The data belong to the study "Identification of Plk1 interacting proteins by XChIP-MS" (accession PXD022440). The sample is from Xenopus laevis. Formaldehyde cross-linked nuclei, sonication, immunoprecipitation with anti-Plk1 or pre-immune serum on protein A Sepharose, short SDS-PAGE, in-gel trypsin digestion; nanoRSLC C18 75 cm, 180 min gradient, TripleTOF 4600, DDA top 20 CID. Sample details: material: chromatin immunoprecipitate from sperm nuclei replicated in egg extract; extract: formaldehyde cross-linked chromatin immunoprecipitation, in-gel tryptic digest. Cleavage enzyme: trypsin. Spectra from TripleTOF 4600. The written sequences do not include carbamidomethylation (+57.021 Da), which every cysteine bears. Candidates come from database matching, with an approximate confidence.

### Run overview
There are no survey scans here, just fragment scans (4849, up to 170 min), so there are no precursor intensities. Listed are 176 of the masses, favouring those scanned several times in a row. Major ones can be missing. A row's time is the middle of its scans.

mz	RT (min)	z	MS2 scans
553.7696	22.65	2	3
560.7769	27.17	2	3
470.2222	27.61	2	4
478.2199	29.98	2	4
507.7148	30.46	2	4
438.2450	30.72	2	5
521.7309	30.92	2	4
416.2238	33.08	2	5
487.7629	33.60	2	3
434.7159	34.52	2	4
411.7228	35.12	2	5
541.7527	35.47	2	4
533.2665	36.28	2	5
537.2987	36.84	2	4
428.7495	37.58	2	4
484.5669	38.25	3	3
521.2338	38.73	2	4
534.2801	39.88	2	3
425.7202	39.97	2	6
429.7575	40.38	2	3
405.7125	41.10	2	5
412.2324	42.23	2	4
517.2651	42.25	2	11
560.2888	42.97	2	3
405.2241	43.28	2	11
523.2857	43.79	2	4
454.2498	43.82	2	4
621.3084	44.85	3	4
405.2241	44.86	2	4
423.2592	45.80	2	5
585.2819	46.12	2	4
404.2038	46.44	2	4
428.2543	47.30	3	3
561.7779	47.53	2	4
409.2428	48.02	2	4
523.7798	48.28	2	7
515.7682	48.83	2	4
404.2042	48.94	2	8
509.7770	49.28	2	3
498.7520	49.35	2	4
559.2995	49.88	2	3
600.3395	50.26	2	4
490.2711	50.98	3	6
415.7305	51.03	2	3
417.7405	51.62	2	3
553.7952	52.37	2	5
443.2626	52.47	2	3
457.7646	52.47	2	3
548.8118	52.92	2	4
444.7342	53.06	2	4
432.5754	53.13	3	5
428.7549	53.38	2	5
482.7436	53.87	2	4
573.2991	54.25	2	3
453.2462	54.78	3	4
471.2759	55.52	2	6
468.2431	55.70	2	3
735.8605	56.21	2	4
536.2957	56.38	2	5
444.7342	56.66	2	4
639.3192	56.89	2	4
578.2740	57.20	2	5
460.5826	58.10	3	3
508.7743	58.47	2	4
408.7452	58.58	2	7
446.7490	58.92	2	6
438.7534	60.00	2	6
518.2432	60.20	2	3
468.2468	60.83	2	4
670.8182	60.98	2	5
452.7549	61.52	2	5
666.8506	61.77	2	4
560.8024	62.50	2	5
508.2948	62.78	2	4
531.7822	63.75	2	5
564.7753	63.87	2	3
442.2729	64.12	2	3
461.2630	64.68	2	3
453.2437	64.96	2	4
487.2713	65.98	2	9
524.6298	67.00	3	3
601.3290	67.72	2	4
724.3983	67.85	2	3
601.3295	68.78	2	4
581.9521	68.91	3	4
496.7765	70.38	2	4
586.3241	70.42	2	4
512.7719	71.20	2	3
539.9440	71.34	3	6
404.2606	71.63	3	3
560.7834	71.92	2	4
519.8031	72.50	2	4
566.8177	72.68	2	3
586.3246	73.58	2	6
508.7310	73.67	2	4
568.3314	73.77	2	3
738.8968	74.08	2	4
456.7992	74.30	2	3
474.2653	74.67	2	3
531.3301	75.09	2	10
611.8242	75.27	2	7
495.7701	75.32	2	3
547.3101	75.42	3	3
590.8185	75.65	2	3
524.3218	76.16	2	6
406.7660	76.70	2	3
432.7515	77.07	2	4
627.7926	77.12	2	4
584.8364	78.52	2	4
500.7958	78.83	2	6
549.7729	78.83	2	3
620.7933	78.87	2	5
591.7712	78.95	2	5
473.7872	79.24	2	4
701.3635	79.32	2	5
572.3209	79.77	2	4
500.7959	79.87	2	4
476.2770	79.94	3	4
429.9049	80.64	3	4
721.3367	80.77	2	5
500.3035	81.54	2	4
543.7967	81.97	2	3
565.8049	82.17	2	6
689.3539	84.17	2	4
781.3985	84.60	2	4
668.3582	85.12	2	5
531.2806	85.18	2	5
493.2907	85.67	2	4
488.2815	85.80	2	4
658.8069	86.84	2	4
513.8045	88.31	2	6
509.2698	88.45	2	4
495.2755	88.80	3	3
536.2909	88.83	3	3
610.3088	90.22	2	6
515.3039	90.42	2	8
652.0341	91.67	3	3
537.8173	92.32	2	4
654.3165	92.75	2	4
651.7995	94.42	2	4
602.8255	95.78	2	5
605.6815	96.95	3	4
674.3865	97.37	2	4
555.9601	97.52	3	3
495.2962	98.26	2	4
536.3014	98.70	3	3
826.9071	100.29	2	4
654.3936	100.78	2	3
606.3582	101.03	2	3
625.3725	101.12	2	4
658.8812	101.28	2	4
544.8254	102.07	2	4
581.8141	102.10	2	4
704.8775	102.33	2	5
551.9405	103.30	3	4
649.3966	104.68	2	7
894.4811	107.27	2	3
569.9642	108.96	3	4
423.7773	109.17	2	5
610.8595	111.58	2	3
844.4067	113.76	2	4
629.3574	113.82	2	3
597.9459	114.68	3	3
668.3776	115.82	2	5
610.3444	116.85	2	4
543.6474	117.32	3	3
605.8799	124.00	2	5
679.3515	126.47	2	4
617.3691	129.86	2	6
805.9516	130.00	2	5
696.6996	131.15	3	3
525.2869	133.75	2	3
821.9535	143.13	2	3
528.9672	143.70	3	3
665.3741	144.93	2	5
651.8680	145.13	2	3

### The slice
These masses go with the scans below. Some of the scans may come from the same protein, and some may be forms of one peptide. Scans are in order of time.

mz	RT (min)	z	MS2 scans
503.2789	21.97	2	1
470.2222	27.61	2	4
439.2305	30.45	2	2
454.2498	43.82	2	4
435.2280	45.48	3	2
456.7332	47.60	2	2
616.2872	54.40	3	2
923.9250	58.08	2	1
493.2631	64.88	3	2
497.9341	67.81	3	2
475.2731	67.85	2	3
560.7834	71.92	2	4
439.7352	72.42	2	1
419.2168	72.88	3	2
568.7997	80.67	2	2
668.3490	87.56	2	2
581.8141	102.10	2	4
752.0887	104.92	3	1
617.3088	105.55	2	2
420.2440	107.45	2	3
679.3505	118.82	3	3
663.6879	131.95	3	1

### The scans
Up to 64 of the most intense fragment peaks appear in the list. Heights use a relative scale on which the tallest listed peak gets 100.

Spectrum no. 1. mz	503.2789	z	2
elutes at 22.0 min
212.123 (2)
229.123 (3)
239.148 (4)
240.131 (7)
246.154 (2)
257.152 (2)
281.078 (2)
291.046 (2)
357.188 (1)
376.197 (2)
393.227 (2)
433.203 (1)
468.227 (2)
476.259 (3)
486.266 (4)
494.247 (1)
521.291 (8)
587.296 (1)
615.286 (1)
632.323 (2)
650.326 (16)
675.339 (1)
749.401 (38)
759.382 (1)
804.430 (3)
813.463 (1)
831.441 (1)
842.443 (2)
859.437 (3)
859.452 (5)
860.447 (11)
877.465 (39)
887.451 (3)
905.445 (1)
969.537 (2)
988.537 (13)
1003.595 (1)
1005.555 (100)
Proposed sequence: KQVEQFAR (99%)
Protein: Serine hydroxymethyltransferase (shmt2.L, Q6AXB3)
Fragment annotation:
246.154,y(2)
393.227,y(3)
521.291,y(4)
650.326,y(5)
749.401,y(6)
877.465,y(7)
831.441,b(7)
376.197,y(3)-NH3
632.323,y(5)-H2O
859.437,y(7)-H2O
860.447,y(7)-NH3
239.148,b(2)-H2O
240.131,b(2)-NH3
1005.555,p

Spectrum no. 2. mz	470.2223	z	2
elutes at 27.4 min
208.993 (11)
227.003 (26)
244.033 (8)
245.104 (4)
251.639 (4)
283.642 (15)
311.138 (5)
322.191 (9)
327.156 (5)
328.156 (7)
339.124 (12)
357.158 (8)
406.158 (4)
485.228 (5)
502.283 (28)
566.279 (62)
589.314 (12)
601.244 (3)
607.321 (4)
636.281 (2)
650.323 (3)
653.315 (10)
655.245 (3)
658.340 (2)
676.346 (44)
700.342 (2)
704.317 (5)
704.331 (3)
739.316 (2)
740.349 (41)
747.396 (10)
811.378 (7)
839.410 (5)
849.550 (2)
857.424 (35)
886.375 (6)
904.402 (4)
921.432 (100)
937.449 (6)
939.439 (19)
Proposed sequence: QASSPM[Oxidation]FR (99%)
Protein: Serine hydroxymethyltransferase (shmt2.L, Q6AXB3)
Fragment annotation:
322.191,y(2)
566.279,y(4)
283.642,y(4)(2+)
653.315,y(5)
327.156,y(5)(2+)
740.349,y(6)
811.378,y(7)
502.283,y(4)-CH4SO
589.314,y(5)-CH4SO
636.281,y(5)-NH3
676.346,y(6)-CH4SO
601.244,b(6)-NH3
939.439,p

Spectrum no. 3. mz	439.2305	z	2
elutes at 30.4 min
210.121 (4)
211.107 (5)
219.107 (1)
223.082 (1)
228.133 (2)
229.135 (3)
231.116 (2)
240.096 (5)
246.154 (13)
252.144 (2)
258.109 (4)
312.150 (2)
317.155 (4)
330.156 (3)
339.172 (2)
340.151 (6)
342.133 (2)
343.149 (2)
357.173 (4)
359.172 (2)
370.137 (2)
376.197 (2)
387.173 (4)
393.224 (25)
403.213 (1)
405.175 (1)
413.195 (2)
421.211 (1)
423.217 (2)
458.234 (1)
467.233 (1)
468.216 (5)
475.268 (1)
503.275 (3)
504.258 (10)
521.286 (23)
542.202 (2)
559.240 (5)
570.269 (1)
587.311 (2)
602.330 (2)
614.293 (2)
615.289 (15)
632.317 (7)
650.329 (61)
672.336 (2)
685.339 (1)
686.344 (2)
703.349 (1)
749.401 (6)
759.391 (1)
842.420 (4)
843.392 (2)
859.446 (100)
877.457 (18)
Compared with scan 1, this peptide measures about 128.10 Da lighter. Shared peaks include that scan's y(2), y(3), y(4), y(5) and y(6). Moved by the same mass: that scan's b(7) to 703.349 (b(6) here).
Proposed sequence: QVEQFAR (99%)
Protein: Serine hydroxymethyltransferase (shmt2.L, Q6AXB3)
Fragment annotation:
246.154,y(2)
393.224,y(3)
521.286,y(4)
650.329,y(5)
749.401,y(6)
228.133,b(2)
357.173,b(3)
703.349,b(6)
376.197,y(3)-NH3
503.275,y(4)-H2O
504.258,y(4)-NH3
632.317,y(5)-H2O
317.155,y(5)-NH3(2+)
210.121,b(2)-H2O
211.107,b(2)-NH3
339.172,b(3)-H2O
340.151,b(3)-NH3
467.233,b(4)-H2O
468.216,b(4)-NH3
614.293,b(5)-H2O
615.289,b(5)-NH3
685.339,b(6)-H2O
877.457,p
258.109,int. EQ
405.175,int. EQF

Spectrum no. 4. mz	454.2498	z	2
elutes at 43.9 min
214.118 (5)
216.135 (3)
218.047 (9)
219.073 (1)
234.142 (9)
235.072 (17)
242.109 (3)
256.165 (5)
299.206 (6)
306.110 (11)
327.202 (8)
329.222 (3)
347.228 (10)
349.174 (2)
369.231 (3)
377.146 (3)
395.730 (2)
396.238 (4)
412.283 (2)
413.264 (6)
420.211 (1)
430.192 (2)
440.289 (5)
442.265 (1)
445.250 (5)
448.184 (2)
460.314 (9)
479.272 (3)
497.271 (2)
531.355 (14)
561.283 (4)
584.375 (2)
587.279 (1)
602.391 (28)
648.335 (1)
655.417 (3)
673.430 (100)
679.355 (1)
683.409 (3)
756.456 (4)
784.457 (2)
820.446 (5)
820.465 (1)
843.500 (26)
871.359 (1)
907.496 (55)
Proposed sequence: SM[Oxidation]AAALLSK (99%)
Protein: Serine hydroxymethyltransferase (shmt2.L, Q6AXB3)
Fragment annotation:
234.142,y(2)
347.228,y(3)
460.314,y(4)
531.355,y(5)
602.391,y(6)
673.430,y(7)
820.465,y(8)
235.072,b(2)
306.110,b(3)
377.146,b(4)
448.184,b(5)
216.135,y(2)-H2O
329.222,y(3)-H2O
584.375,y(6)-H2O
655.417,y(7)-H2O
756.456,y(8)-CH4SO
497.271,b(6)-CH4SO
445.250,p-H2O(2+)
907.496,p
214.118,int. AAA
256.165,int. AAL
327.202,int. AAAL

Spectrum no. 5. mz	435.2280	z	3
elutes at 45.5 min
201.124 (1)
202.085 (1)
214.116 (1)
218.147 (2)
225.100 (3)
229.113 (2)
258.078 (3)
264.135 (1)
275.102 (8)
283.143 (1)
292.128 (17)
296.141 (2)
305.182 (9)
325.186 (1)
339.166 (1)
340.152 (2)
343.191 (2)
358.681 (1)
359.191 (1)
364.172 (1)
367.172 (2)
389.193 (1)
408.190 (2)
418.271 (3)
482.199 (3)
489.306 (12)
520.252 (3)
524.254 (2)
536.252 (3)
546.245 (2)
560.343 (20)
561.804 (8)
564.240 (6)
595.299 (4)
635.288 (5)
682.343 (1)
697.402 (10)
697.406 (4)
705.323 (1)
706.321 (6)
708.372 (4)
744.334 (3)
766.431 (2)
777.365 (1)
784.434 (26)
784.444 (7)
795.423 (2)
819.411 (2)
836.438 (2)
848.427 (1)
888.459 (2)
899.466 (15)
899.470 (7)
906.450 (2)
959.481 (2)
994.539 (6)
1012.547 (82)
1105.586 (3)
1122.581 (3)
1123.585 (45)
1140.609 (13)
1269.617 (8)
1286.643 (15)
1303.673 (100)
Proposed sequence: YQLDSHAAISAK (99%)
Protein: Non-selective voltage-gated ion channel VDAC2 (vdac2, P81004)
Fragment annotation:
305.182,y(3)
418.271,y(4)
489.306,y(5)
560.343,y(6)
697.402,y(7)
784.434,y(8)
899.466,y(9)
1012.547,y(10)
1140.609,y(11)
292.128,b(2)
744.334,b(6)
408.190,b(7)(2+)
201.124,y(2)-NH3
766.431,y(8)-H2O
994.539,y(10)-H2O
1123.585,y(11)-NH3
561.804,y(11)-H2O(2+)
275.102,b(2)-NH3
264.135,a(2)
1303.673,p
225.100,int. SH
367.172,int. SHAA

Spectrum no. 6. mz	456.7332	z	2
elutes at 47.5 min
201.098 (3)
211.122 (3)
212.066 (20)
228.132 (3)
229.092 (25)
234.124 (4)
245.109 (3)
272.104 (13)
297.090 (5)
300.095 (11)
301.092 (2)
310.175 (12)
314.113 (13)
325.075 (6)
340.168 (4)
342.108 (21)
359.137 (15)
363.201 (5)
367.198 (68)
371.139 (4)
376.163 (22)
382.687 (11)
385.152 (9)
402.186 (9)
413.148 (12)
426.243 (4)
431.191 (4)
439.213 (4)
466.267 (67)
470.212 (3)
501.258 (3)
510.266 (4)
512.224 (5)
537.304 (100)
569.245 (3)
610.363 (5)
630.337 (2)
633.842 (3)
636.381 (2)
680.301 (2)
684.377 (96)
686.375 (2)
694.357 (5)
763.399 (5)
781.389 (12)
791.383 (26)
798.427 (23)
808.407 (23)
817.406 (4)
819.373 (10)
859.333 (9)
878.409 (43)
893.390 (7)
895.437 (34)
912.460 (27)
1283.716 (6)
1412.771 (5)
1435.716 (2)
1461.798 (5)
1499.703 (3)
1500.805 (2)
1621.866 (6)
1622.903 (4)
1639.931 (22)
Proposed sequence: NNFAVGYK (99%)
Protein: Non-selective voltage-gated ion channel VDAC2 (vdac2, P81004)
Fragment annotation:
310.175,y(2)
367.198,y(3)
466.267,y(4)
537.304,y(5)
684.377,y(6)
798.427,y(7)
229.092,b(2)
376.163,b(3)
781.389,y(7)-NH3
212.066,b(2)-NH3
359.137,b(3)-NH3
201.098,a(2)
912.460,p

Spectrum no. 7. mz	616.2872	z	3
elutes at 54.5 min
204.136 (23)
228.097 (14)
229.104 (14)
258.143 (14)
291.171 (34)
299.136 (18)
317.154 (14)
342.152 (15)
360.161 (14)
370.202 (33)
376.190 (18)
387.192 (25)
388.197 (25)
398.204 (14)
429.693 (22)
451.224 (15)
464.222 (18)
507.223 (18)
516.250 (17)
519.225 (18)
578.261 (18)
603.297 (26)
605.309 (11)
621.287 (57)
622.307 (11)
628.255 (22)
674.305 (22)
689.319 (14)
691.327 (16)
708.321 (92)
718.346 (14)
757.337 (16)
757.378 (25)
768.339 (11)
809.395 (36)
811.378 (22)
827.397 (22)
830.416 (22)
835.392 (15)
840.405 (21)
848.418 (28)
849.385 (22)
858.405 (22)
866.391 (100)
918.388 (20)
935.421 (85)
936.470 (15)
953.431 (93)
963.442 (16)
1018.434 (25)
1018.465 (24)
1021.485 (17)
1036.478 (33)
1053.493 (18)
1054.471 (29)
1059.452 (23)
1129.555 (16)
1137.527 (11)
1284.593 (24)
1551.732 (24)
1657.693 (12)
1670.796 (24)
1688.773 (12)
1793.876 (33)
Proposed sequence: SATGVEFTTSGTSNTDSGK (99%)
Protein: Non-selective voltage-gated ion channel VDAC2 (vdac2, P81004)
Fragment annotation:
204.136,y(2)
291.171,y(3)
621.287,y(6)
708.321,y(7)
866.391,y(9)
953.431,y(10)
1054.471,y(11)
578.261,y(12)(2+)
1688.773,y(17)
935.421,y(10)-H2O
519.225,y(11)-NH3(2+)
1284.593,y(13)-H2O
757.337,y(15)-NH3(2+)
299.136,b(4)-H2O
398.204,b(5)-H2O
963.442,b(10)-H2O
376.190,int. VEF
387.192,int. TGVE

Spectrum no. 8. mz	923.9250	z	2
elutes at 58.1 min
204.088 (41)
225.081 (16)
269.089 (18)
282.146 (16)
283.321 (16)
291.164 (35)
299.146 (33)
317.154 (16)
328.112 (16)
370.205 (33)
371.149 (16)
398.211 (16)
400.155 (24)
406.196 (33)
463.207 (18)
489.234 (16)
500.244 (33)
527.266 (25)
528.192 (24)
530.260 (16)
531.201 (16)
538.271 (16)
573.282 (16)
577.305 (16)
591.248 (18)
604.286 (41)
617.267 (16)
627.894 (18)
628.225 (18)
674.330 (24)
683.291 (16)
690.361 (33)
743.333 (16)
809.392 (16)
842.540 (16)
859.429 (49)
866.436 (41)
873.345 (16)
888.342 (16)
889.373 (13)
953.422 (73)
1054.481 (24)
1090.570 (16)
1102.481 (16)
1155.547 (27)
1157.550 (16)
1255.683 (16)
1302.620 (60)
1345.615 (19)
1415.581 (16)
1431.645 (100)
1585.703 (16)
The same neutral mass as scan 7, at another charge, but 4 min later. The peaks in common include scan 7's y(3), y(10) and y(11).
Proposed sequence: SATGVEFTTSGTSNTDSGK (90%)
Protein: Non-selective voltage-gated ion channel VDAC2 (vdac2, P81004)
Fragment annotation:
291.164,y(3)
406.196,y(4)
953.422,y(10)
1054.481,y(11)
1431.645,y(14)
489.234,y(5)-H2O
398.211,b(5)-H2O
674.330,b(7)-H2O

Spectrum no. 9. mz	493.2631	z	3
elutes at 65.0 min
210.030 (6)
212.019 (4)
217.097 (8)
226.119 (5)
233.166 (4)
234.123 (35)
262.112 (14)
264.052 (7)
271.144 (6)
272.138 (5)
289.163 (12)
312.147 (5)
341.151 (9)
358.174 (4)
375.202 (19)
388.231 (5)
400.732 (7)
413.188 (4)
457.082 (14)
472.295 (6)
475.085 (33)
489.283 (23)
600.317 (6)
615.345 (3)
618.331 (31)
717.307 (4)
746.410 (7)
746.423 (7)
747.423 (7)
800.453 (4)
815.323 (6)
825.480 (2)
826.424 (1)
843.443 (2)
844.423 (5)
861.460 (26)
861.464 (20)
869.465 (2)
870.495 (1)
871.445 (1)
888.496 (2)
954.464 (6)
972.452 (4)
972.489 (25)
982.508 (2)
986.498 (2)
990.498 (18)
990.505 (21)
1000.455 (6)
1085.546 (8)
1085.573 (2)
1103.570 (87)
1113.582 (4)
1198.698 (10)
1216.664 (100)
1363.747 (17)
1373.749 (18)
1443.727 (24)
Proposed sequence: NFLLEDKETVNR (99%)
Protein: a variant or close relative of Serine hydroxymethyltransferase (shmt2.L, Q6AXB3)
Fragment annotation:
289.163,y(2)
388.231,y(3)
489.283,y(4)
618.331,y(5)
746.410,y(6)
861.460,y(7)
990.498,y(8)
1103.570,y(9)
1216.664,y(10)
1363.747,y(11)
375.202,b(3)
272.138,y(2)-NH3
600.317,y(5)-H2O
843.443,y(7)-H2O
844.423,y(7)-NH3
972.489,y(8)-H2O
1085.546,y(9)-H2O
358.174,b(3)-NH3
972.452,b(8)-NH3
234.123,a(2)

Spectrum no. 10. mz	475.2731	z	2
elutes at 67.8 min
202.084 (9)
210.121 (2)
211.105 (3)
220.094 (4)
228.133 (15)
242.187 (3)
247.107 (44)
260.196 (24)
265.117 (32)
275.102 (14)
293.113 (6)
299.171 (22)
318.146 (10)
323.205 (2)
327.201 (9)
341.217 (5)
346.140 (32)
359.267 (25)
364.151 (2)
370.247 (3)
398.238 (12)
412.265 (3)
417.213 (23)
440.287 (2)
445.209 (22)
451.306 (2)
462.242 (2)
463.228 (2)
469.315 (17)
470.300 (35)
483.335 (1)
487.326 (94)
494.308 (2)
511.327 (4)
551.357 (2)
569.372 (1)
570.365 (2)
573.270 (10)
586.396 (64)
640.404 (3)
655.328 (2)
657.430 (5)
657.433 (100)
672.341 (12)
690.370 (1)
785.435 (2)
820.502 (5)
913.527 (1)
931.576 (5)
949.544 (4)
Proposed sequence: EYAVQVLK (99%)
Protein: Serine hydroxymethyltransferase (shmt2.L, Q6AXB3)
Fragment annotation:
260.196,y(2)
359.267,y(3)
487.326,y(4)
586.396,y(5)
657.430,y(6)
820.502,y(7)
293.113,b(2)
364.151,b(3)
463.228,b(4)
242.187,y(2)-H2O
469.315,y(4)-H2O
470.300,y(4)-NH3
569.372,y(5)-NH3
640.404,y(6)-NH3
275.102,b(2)-H2O
346.140,b(3)-H2O
445.209,b(4)-H2O
573.270,b(5)-H2O
672.341,b(6)-H2O
265.117,a(2)
949.544,p
299.171,int. AVQ
327.201,int. VQV
398.238,int. AVQV
440.287,int. VQVL

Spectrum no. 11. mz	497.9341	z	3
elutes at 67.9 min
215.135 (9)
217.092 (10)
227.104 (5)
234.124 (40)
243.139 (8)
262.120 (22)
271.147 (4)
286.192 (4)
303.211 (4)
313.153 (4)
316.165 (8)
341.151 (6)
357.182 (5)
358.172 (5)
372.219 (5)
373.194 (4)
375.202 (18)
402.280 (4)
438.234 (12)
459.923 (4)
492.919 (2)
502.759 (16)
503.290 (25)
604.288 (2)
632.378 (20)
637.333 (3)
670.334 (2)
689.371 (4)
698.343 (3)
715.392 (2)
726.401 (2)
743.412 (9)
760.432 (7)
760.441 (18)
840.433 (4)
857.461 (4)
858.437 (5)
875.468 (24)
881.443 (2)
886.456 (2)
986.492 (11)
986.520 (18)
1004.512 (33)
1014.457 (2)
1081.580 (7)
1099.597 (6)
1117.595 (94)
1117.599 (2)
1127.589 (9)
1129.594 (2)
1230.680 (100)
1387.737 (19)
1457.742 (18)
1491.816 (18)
Proposed sequence: NFLLEDQETVKR (99%)
Protein: Serine hydroxymethyltransferase (shmt2.L, Q6AXB3)
Fragment annotation:
303.211,y(2)
402.280,y(3)
632.378,y(5)
760.432,y(6)
875.468,y(7)
438.234,y(7)(2+)
1004.512,y(8)
502.759,y(8)(2+)
1117.595,y(9)
1230.680,y(10)
689.371,y(11)(2+)
459.923,y(11)(3+)
262.120,b(2)
375.202,b(3)
286.192,y(2)-NH3
743.412,y(6)-NH3
857.461,y(7)-H2O
858.437,y(7)-NH3
986.492,y(8)-H2O
1099.597,y(9)-H2O
358.172,b(3)-NH3
234.124,a(2)
503.290,int. FLLE

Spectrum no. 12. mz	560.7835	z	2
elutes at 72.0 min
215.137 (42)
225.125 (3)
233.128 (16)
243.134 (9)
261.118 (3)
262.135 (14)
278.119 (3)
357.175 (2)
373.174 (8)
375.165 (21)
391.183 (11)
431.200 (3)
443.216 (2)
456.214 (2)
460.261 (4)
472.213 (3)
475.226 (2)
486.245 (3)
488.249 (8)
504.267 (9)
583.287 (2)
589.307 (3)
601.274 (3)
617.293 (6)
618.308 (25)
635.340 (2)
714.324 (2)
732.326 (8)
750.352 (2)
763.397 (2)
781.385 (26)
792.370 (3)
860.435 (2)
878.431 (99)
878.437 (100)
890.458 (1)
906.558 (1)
Proposed sequence: EIPYNLEDK (99%)
Protein: Serine hydroxymethyltransferase (shmt2.L, Q6AXB3)
Fragment annotation:
262.135,y(2)
391.183,y(3)
504.267,y(4)
618.308,y(5)
781.385,y(6)
878.431,y(7)
243.134,b(2)
617.293,b(5)
373.174,y(3)-H2O
601.274,y(5)-NH3
431.200,y(7)-NH3(2+)
225.125,b(2)-H2O
215.137,a(2)
357.175,int. NLE
375.165,int. PYN
488.249,int. IPYN

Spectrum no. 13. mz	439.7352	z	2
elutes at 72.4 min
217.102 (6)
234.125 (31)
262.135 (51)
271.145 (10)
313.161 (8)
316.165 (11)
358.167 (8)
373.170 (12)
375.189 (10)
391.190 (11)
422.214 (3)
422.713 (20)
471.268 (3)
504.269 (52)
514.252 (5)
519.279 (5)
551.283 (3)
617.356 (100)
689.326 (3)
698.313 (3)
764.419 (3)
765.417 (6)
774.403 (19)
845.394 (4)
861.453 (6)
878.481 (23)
Compared with scan 9, this peptide measures about 599.31 Da lighter. Shifted by that mass: that scan's y(9) to 504.269 (y(4) here), y(10) to 617.356 (y(5) here), y(11) to 764.419 (y(6) here).
Proposed sequence: NFLLEDK (85%)
Protein: a variant or close relative of Serine hydroxymethyltransferase (shmt2.L, Q6AXB3)
Fragment annotation:
262.135,y(2)
504.269,y(4)
617.356,y(5)
764.419,y(6)
373.170,y(3)-H2O
471.268,b(4)-NH3
234.125,a(2)

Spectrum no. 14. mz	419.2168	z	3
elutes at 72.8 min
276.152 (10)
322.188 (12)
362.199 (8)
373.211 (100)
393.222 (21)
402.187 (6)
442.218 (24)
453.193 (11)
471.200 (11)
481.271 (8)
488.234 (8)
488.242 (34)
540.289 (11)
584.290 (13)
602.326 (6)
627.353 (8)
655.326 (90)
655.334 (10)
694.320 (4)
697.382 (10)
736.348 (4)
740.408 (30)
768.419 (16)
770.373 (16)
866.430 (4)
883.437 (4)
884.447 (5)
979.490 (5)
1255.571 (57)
Proposed sequence: ALHAFDLDPEK (99%)
Protein: a variant or close relative of Serine hydroxymethyltransferase (shmt2.L, Q6AXB3)
Fragment annotation:
276.152,y(2)
373.211,y(3)
488.234,y(4)
322.188,b(3)
393.222,b(4)
540.289,b(5)
655.326,b(6)
883.437,b(8)
442.218,b(8)(2+)
471.200,y(4)-NH3
584.290,y(5)-NH3

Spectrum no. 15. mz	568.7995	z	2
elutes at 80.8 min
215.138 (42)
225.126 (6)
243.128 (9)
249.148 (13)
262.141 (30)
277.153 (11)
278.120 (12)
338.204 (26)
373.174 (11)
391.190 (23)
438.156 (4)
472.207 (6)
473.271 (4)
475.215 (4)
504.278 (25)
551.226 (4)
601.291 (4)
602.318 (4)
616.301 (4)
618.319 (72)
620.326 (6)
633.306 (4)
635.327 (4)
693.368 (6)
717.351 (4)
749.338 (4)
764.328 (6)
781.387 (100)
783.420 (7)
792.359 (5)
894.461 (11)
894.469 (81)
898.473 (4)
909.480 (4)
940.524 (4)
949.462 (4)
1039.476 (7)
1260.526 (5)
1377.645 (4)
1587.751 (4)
Proposed sequence: EILYNLEDK (99%)
Protein: a variant or close relative of Serine hydroxymethyltransferase (shmt2.L, Q6AXB3)
Fragment annotation:
262.141,y(2)
391.190,y(3)
618.319,y(5)
781.387,y(6)
894.461,y(7)
504.278,y(8)(2+)
373.174,y(3)-H2O
601.291,y(5)-NH3
225.126,b(2)-H2O
338.204,b(3)-H2O
616.301,b(5)-NH3
215.138,a(2)
472.207,int. NLED

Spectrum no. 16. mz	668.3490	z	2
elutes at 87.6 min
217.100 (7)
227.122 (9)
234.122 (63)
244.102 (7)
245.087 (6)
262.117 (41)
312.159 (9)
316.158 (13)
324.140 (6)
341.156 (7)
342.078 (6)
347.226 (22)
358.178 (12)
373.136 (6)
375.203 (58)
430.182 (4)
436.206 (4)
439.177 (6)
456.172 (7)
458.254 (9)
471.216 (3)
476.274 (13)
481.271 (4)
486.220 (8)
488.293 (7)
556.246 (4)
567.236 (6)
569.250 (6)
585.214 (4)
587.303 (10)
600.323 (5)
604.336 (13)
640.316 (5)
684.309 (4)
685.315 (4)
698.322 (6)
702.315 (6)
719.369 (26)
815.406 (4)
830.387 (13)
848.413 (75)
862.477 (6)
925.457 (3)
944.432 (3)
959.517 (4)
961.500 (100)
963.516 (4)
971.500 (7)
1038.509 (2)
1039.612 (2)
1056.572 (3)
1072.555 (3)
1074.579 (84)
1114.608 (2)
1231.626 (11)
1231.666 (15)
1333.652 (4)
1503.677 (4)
Compared with scan 11, this peptide measures about 156.10 Da lighter. The peaks in common include that scan's b(2) and b(3). Moved by the same mass: that scan's y(5) to 476.274 (y(4) here), y(6) to 604.336 (y(5) here), y(7) to 719.369 (y(6) here), y(8) to 848.413 (y(7) here), y(9) to 961.500 (y(8) here).
Proposed sequence: NFLLEDQETVK (99%)
Protein: Serine hydroxymethyltransferase (shmt2.L, Q6AXB3)
Fragment annotation:
347.226,y(3)
476.274,y(4)
604.336,y(5)
719.369,y(6)
848.413,y(7)
961.500,y(8)
1074.579,y(9)
262.117,b(2)
375.203,b(3)
488.293,b(4)
458.254,y(4)-H2O
587.303,y(5)-NH3
830.387,y(7)-H2O
1056.572,y(9)-H2O
358.178,b(3)-NH3
234.122,a(2)
373.136,int. EDQ

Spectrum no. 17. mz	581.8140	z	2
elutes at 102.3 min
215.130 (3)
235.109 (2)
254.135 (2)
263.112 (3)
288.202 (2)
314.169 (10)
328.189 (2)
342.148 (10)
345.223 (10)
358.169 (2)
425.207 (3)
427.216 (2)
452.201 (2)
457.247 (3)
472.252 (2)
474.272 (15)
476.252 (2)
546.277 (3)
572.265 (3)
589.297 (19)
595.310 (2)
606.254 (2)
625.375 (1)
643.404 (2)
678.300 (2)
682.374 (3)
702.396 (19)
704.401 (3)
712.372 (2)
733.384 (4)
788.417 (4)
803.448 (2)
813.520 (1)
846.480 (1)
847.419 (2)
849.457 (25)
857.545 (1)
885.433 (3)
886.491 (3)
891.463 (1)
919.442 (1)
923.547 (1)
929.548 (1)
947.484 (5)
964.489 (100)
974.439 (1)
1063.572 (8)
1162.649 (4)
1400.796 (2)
Proposed sequence: VVDFIDEGIR (99%)
Protein: Serine hydroxymethyltransferase (shmt2.L, Q6AXB3)
Fragment annotation:
288.202,y(2)
345.223,y(3)
474.272,y(4)
589.297,y(5)
849.457,y(7)
964.489,y(8)
314.169,b(3)
457.247,y(4)-NH3
572.265,y(5)-NH3

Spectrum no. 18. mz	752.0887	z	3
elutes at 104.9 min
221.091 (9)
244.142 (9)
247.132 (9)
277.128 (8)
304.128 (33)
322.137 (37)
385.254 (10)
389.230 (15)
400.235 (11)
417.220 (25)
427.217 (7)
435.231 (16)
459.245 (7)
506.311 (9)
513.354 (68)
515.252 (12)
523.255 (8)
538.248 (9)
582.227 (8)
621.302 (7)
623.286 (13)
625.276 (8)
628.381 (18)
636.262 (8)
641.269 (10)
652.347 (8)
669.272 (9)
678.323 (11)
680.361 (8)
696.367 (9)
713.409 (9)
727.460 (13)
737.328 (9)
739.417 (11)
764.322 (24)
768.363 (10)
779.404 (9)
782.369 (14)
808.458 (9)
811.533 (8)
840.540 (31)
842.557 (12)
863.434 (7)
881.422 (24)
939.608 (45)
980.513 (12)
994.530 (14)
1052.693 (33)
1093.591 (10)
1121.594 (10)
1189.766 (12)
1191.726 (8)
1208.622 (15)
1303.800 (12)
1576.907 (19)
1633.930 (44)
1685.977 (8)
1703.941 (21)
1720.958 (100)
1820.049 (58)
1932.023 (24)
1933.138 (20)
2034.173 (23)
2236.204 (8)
Proposed sequence: GYTLVSGGTDNHLVLVDLRPK (99%)
Protein: Serine hydroxymethyltransferase (shmt2.L, Q6AXB3)
Fragment annotation:
513.354,y(4)
628.381,y(5)
727.460,y(6)
840.540,y(7)
939.608,y(8)
1052.693,y(9)
1189.766,y(10)
1303.800,y(11)
1576.907,y(14)
1633.930,y(15)
1720.958,y(16)
1820.049,y(17)
1933.138,y(18)
2034.173,y(19)
221.091,b(2)
322.137,b(3)
435.231,b(4)
808.458,y(15)-H2O(2+)
1703.941,y(16)-NH3
304.128,b(3)-H2O
417.220,b(4)-H2O

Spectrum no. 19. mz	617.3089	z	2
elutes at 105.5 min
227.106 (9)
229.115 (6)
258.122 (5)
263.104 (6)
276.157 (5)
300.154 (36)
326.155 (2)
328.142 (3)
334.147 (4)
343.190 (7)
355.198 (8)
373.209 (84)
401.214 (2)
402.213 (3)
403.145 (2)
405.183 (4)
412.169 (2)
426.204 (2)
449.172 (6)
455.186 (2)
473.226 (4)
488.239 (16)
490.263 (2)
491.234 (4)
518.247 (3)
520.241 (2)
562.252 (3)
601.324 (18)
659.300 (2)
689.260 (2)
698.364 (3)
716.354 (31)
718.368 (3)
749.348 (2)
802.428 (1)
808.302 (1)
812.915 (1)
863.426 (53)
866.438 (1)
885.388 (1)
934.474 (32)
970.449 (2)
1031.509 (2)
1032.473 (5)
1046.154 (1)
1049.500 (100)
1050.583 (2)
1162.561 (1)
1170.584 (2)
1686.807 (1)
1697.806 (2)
Proposed sequence: ALDAFDLDPEK (99%)
Protein: Serine hydroxymethyltransferase (shmt2.L, Q6AXB3)
Fragment annotation:
276.157,y(2)
373.209,y(3)
488.239,y(4)
601.324,y(5)
716.354,y(6)
863.426,y(7)
934.474,y(8)
1049.500,y(9)
1162.561,y(10)
300.154,b(3)
355.198,y(3)-H2O
1032.473,y(9)-NH3
227.106,int. PE
263.104,int. FD
449.172,int. DAFD

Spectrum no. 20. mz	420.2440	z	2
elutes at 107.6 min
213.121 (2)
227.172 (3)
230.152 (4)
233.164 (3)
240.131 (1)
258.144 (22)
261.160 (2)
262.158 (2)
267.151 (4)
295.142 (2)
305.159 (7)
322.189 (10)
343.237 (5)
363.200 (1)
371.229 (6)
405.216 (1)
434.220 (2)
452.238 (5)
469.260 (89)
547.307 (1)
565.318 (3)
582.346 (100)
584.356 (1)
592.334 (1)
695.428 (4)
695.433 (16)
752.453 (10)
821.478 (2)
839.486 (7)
Proposed sequence: SGLIFFR (99%)
Protein: Serine hydroxymethyltransferase (shmt2.L, Q6AXB3)
Fragment annotation:
322.189,y(2)
469.260,y(3)
582.346,y(4)
695.428,y(5)
752.453,y(6)
258.144,b(3)
371.229,b(4)
305.159,y(2)-NH3
452.238,y(3)-NH3
565.318,y(4)-NH3
240.131,b(3)-H2O
230.152,a(3)
343.237,a(4)
839.486,p
233.164,int. IF-CO
261.160,int. IF

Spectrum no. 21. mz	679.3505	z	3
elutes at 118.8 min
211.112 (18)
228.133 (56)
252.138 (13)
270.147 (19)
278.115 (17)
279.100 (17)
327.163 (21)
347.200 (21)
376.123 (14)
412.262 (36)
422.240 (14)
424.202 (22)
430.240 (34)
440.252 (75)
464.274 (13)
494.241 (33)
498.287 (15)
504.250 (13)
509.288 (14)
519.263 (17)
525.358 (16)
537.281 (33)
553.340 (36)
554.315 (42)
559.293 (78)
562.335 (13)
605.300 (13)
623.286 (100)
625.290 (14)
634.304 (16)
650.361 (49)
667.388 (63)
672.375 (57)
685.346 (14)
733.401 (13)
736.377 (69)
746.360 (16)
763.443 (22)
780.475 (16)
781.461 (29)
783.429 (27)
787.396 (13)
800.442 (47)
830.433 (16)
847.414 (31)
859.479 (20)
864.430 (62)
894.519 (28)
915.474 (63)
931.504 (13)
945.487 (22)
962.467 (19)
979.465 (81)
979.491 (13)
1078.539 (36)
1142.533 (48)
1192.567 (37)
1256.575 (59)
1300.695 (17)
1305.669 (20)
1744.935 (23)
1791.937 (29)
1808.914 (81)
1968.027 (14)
Proposed sequence: LNPATGLINYDQLEM[Oxidation]TAR (99%)
Protein: Serine hydroxymethyltransferase (shmt2.L, Q6AXB3)
Fragment annotation:
494.241,y(4)
623.286,y(5)
736.377,y(6)
864.430,y(7)
979.465,y(8)
1142.533,y(9)
1256.575,y(10)
685.346,y(11)(2+)
1808.914,y(16)
228.133,b(2)
667.388,b(7)
780.475,b(8)
894.519,b(9)
559.293,y(5)-CH4SO
672.375,y(6)-CH4SO
800.442,y(7)-CH4SO
847.414,y(7)-NH3
424.202,y(7)-NH3(2+)
1078.539,y(9)-CH4SO
1305.669,y(11)-CH4SO
211.112,b(2)-NH3
537.281,b(6)-NH3
650.361,b(7)-NH3
763.443,b(8)-NH3
252.138,int. PAT-H2O
270.147,int. PAT
278.115,int. NY
279.100,int. YD
553.340,int. PATGLI

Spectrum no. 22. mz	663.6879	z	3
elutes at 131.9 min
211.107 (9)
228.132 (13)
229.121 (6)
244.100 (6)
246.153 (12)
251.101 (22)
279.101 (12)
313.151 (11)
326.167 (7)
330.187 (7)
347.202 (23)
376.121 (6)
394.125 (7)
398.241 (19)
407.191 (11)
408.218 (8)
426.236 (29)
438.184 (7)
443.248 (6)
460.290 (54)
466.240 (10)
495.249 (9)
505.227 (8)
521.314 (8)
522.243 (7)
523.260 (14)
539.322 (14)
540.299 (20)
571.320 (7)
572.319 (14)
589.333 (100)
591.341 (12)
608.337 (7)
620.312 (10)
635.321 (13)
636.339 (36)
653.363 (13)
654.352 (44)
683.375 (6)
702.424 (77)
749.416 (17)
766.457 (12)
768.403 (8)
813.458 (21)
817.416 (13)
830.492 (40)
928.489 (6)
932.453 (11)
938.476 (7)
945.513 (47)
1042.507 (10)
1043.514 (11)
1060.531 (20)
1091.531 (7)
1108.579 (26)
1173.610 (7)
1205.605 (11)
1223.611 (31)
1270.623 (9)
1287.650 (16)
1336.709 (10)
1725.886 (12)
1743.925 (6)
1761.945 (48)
Proposed sequence: LNPGTGLIDYDQLELTAR (99%)
Protein: a variant or close relative of Serine hydroxymethyltransferase (shmt2.L, Q6AXB3)
Fragment annotation:
246.153,y(2)
347.202,y(3)
460.290,y(4)
589.333,y(5)
702.424,y(6)
945.513,y(8)
1108.579,y(9)
1223.611,y(10)
938.476,y(17)(2+)
228.132,b(2)
653.363,b(7)
766.457,b(8)
571.320,y(5)-H2O
813.458,y(7)-NH3
928.489,y(8)-NH3
1091.531,y(9)-NH3
1743.925,y(16)-H2O
211.107,b(2)-NH3
523.260,b(6)-NH3
636.339,b(7)-NH3
749.416,b(8)-NH3
1725.886,b(16)-H2O
229.121,int. ID
279.101,int. DY
313.151,int. PGTG
394.125,int. DYD
426.236,int. PGTGL
539.322,int. PGTGLI

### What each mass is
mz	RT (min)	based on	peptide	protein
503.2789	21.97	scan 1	KQVEQFAR	shmt2.L
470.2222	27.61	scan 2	QASSPM[Oxidation]FR	shmt2.L
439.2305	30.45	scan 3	QVEQFAR	shmt2.L
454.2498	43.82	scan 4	SM[Oxidation]AAALLSK	shmt2.L
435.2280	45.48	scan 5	YQLDSHAAISAK	vdac2
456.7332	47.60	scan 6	NNFAVGYK	vdac2
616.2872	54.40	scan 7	SATGVEFTTSGTSNTDSGK	vdac2
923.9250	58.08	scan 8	SATGVEFTTSGTSNTDSGK	vdac2
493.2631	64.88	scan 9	NFLLEDKETVNR	a variant or close relative of shmt2.L
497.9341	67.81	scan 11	NFLLEDQETVKR	shmt2.L
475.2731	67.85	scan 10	EYAVQVLK	shmt2.L
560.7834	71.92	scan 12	EIPYNLEDK	shmt2.L
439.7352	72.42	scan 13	NFLLEDK	a variant or close relative of shmt2.L
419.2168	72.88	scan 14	ALHAFDLDPEK	a variant or close relative of shmt2.L
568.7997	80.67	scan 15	EILYNLEDK	a variant or close relative of shmt2.L
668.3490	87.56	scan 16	NFLLEDQETVK	shmt2.L
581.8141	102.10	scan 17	VVDFIDEGIR	shmt2.L
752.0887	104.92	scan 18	GYTLVSGGTDNHLVLVDLRPK	shmt2.L
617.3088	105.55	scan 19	ALDAFDLDPEK	shmt2.L
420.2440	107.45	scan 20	SGLIFFR	shmt2.L
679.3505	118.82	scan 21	LNPATGLINYDQLEM[Oxidation]TAR	shmt2.L
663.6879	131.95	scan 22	LNPGTGLIDYDQLELTAR	a variant or close relative of shmt2.L

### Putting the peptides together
- Scans 1, 2, 3, 4, 9, 10, 11, 12, 13, 14, 15, 16, 17, 18, 19, 20, 21 and 22: 18 peptides of Serine hydroxymethyltransferase (shmt2.L, Q6AXB3) or of its close relatives.
- Scans 5, 6, 7 and 8: 3 peptides of Non-selective voltage-gated ion channel VDAC2 (vdac2, P81004). These scans cover residues 34-52, 166-173 and 224-235 of its 282 residues.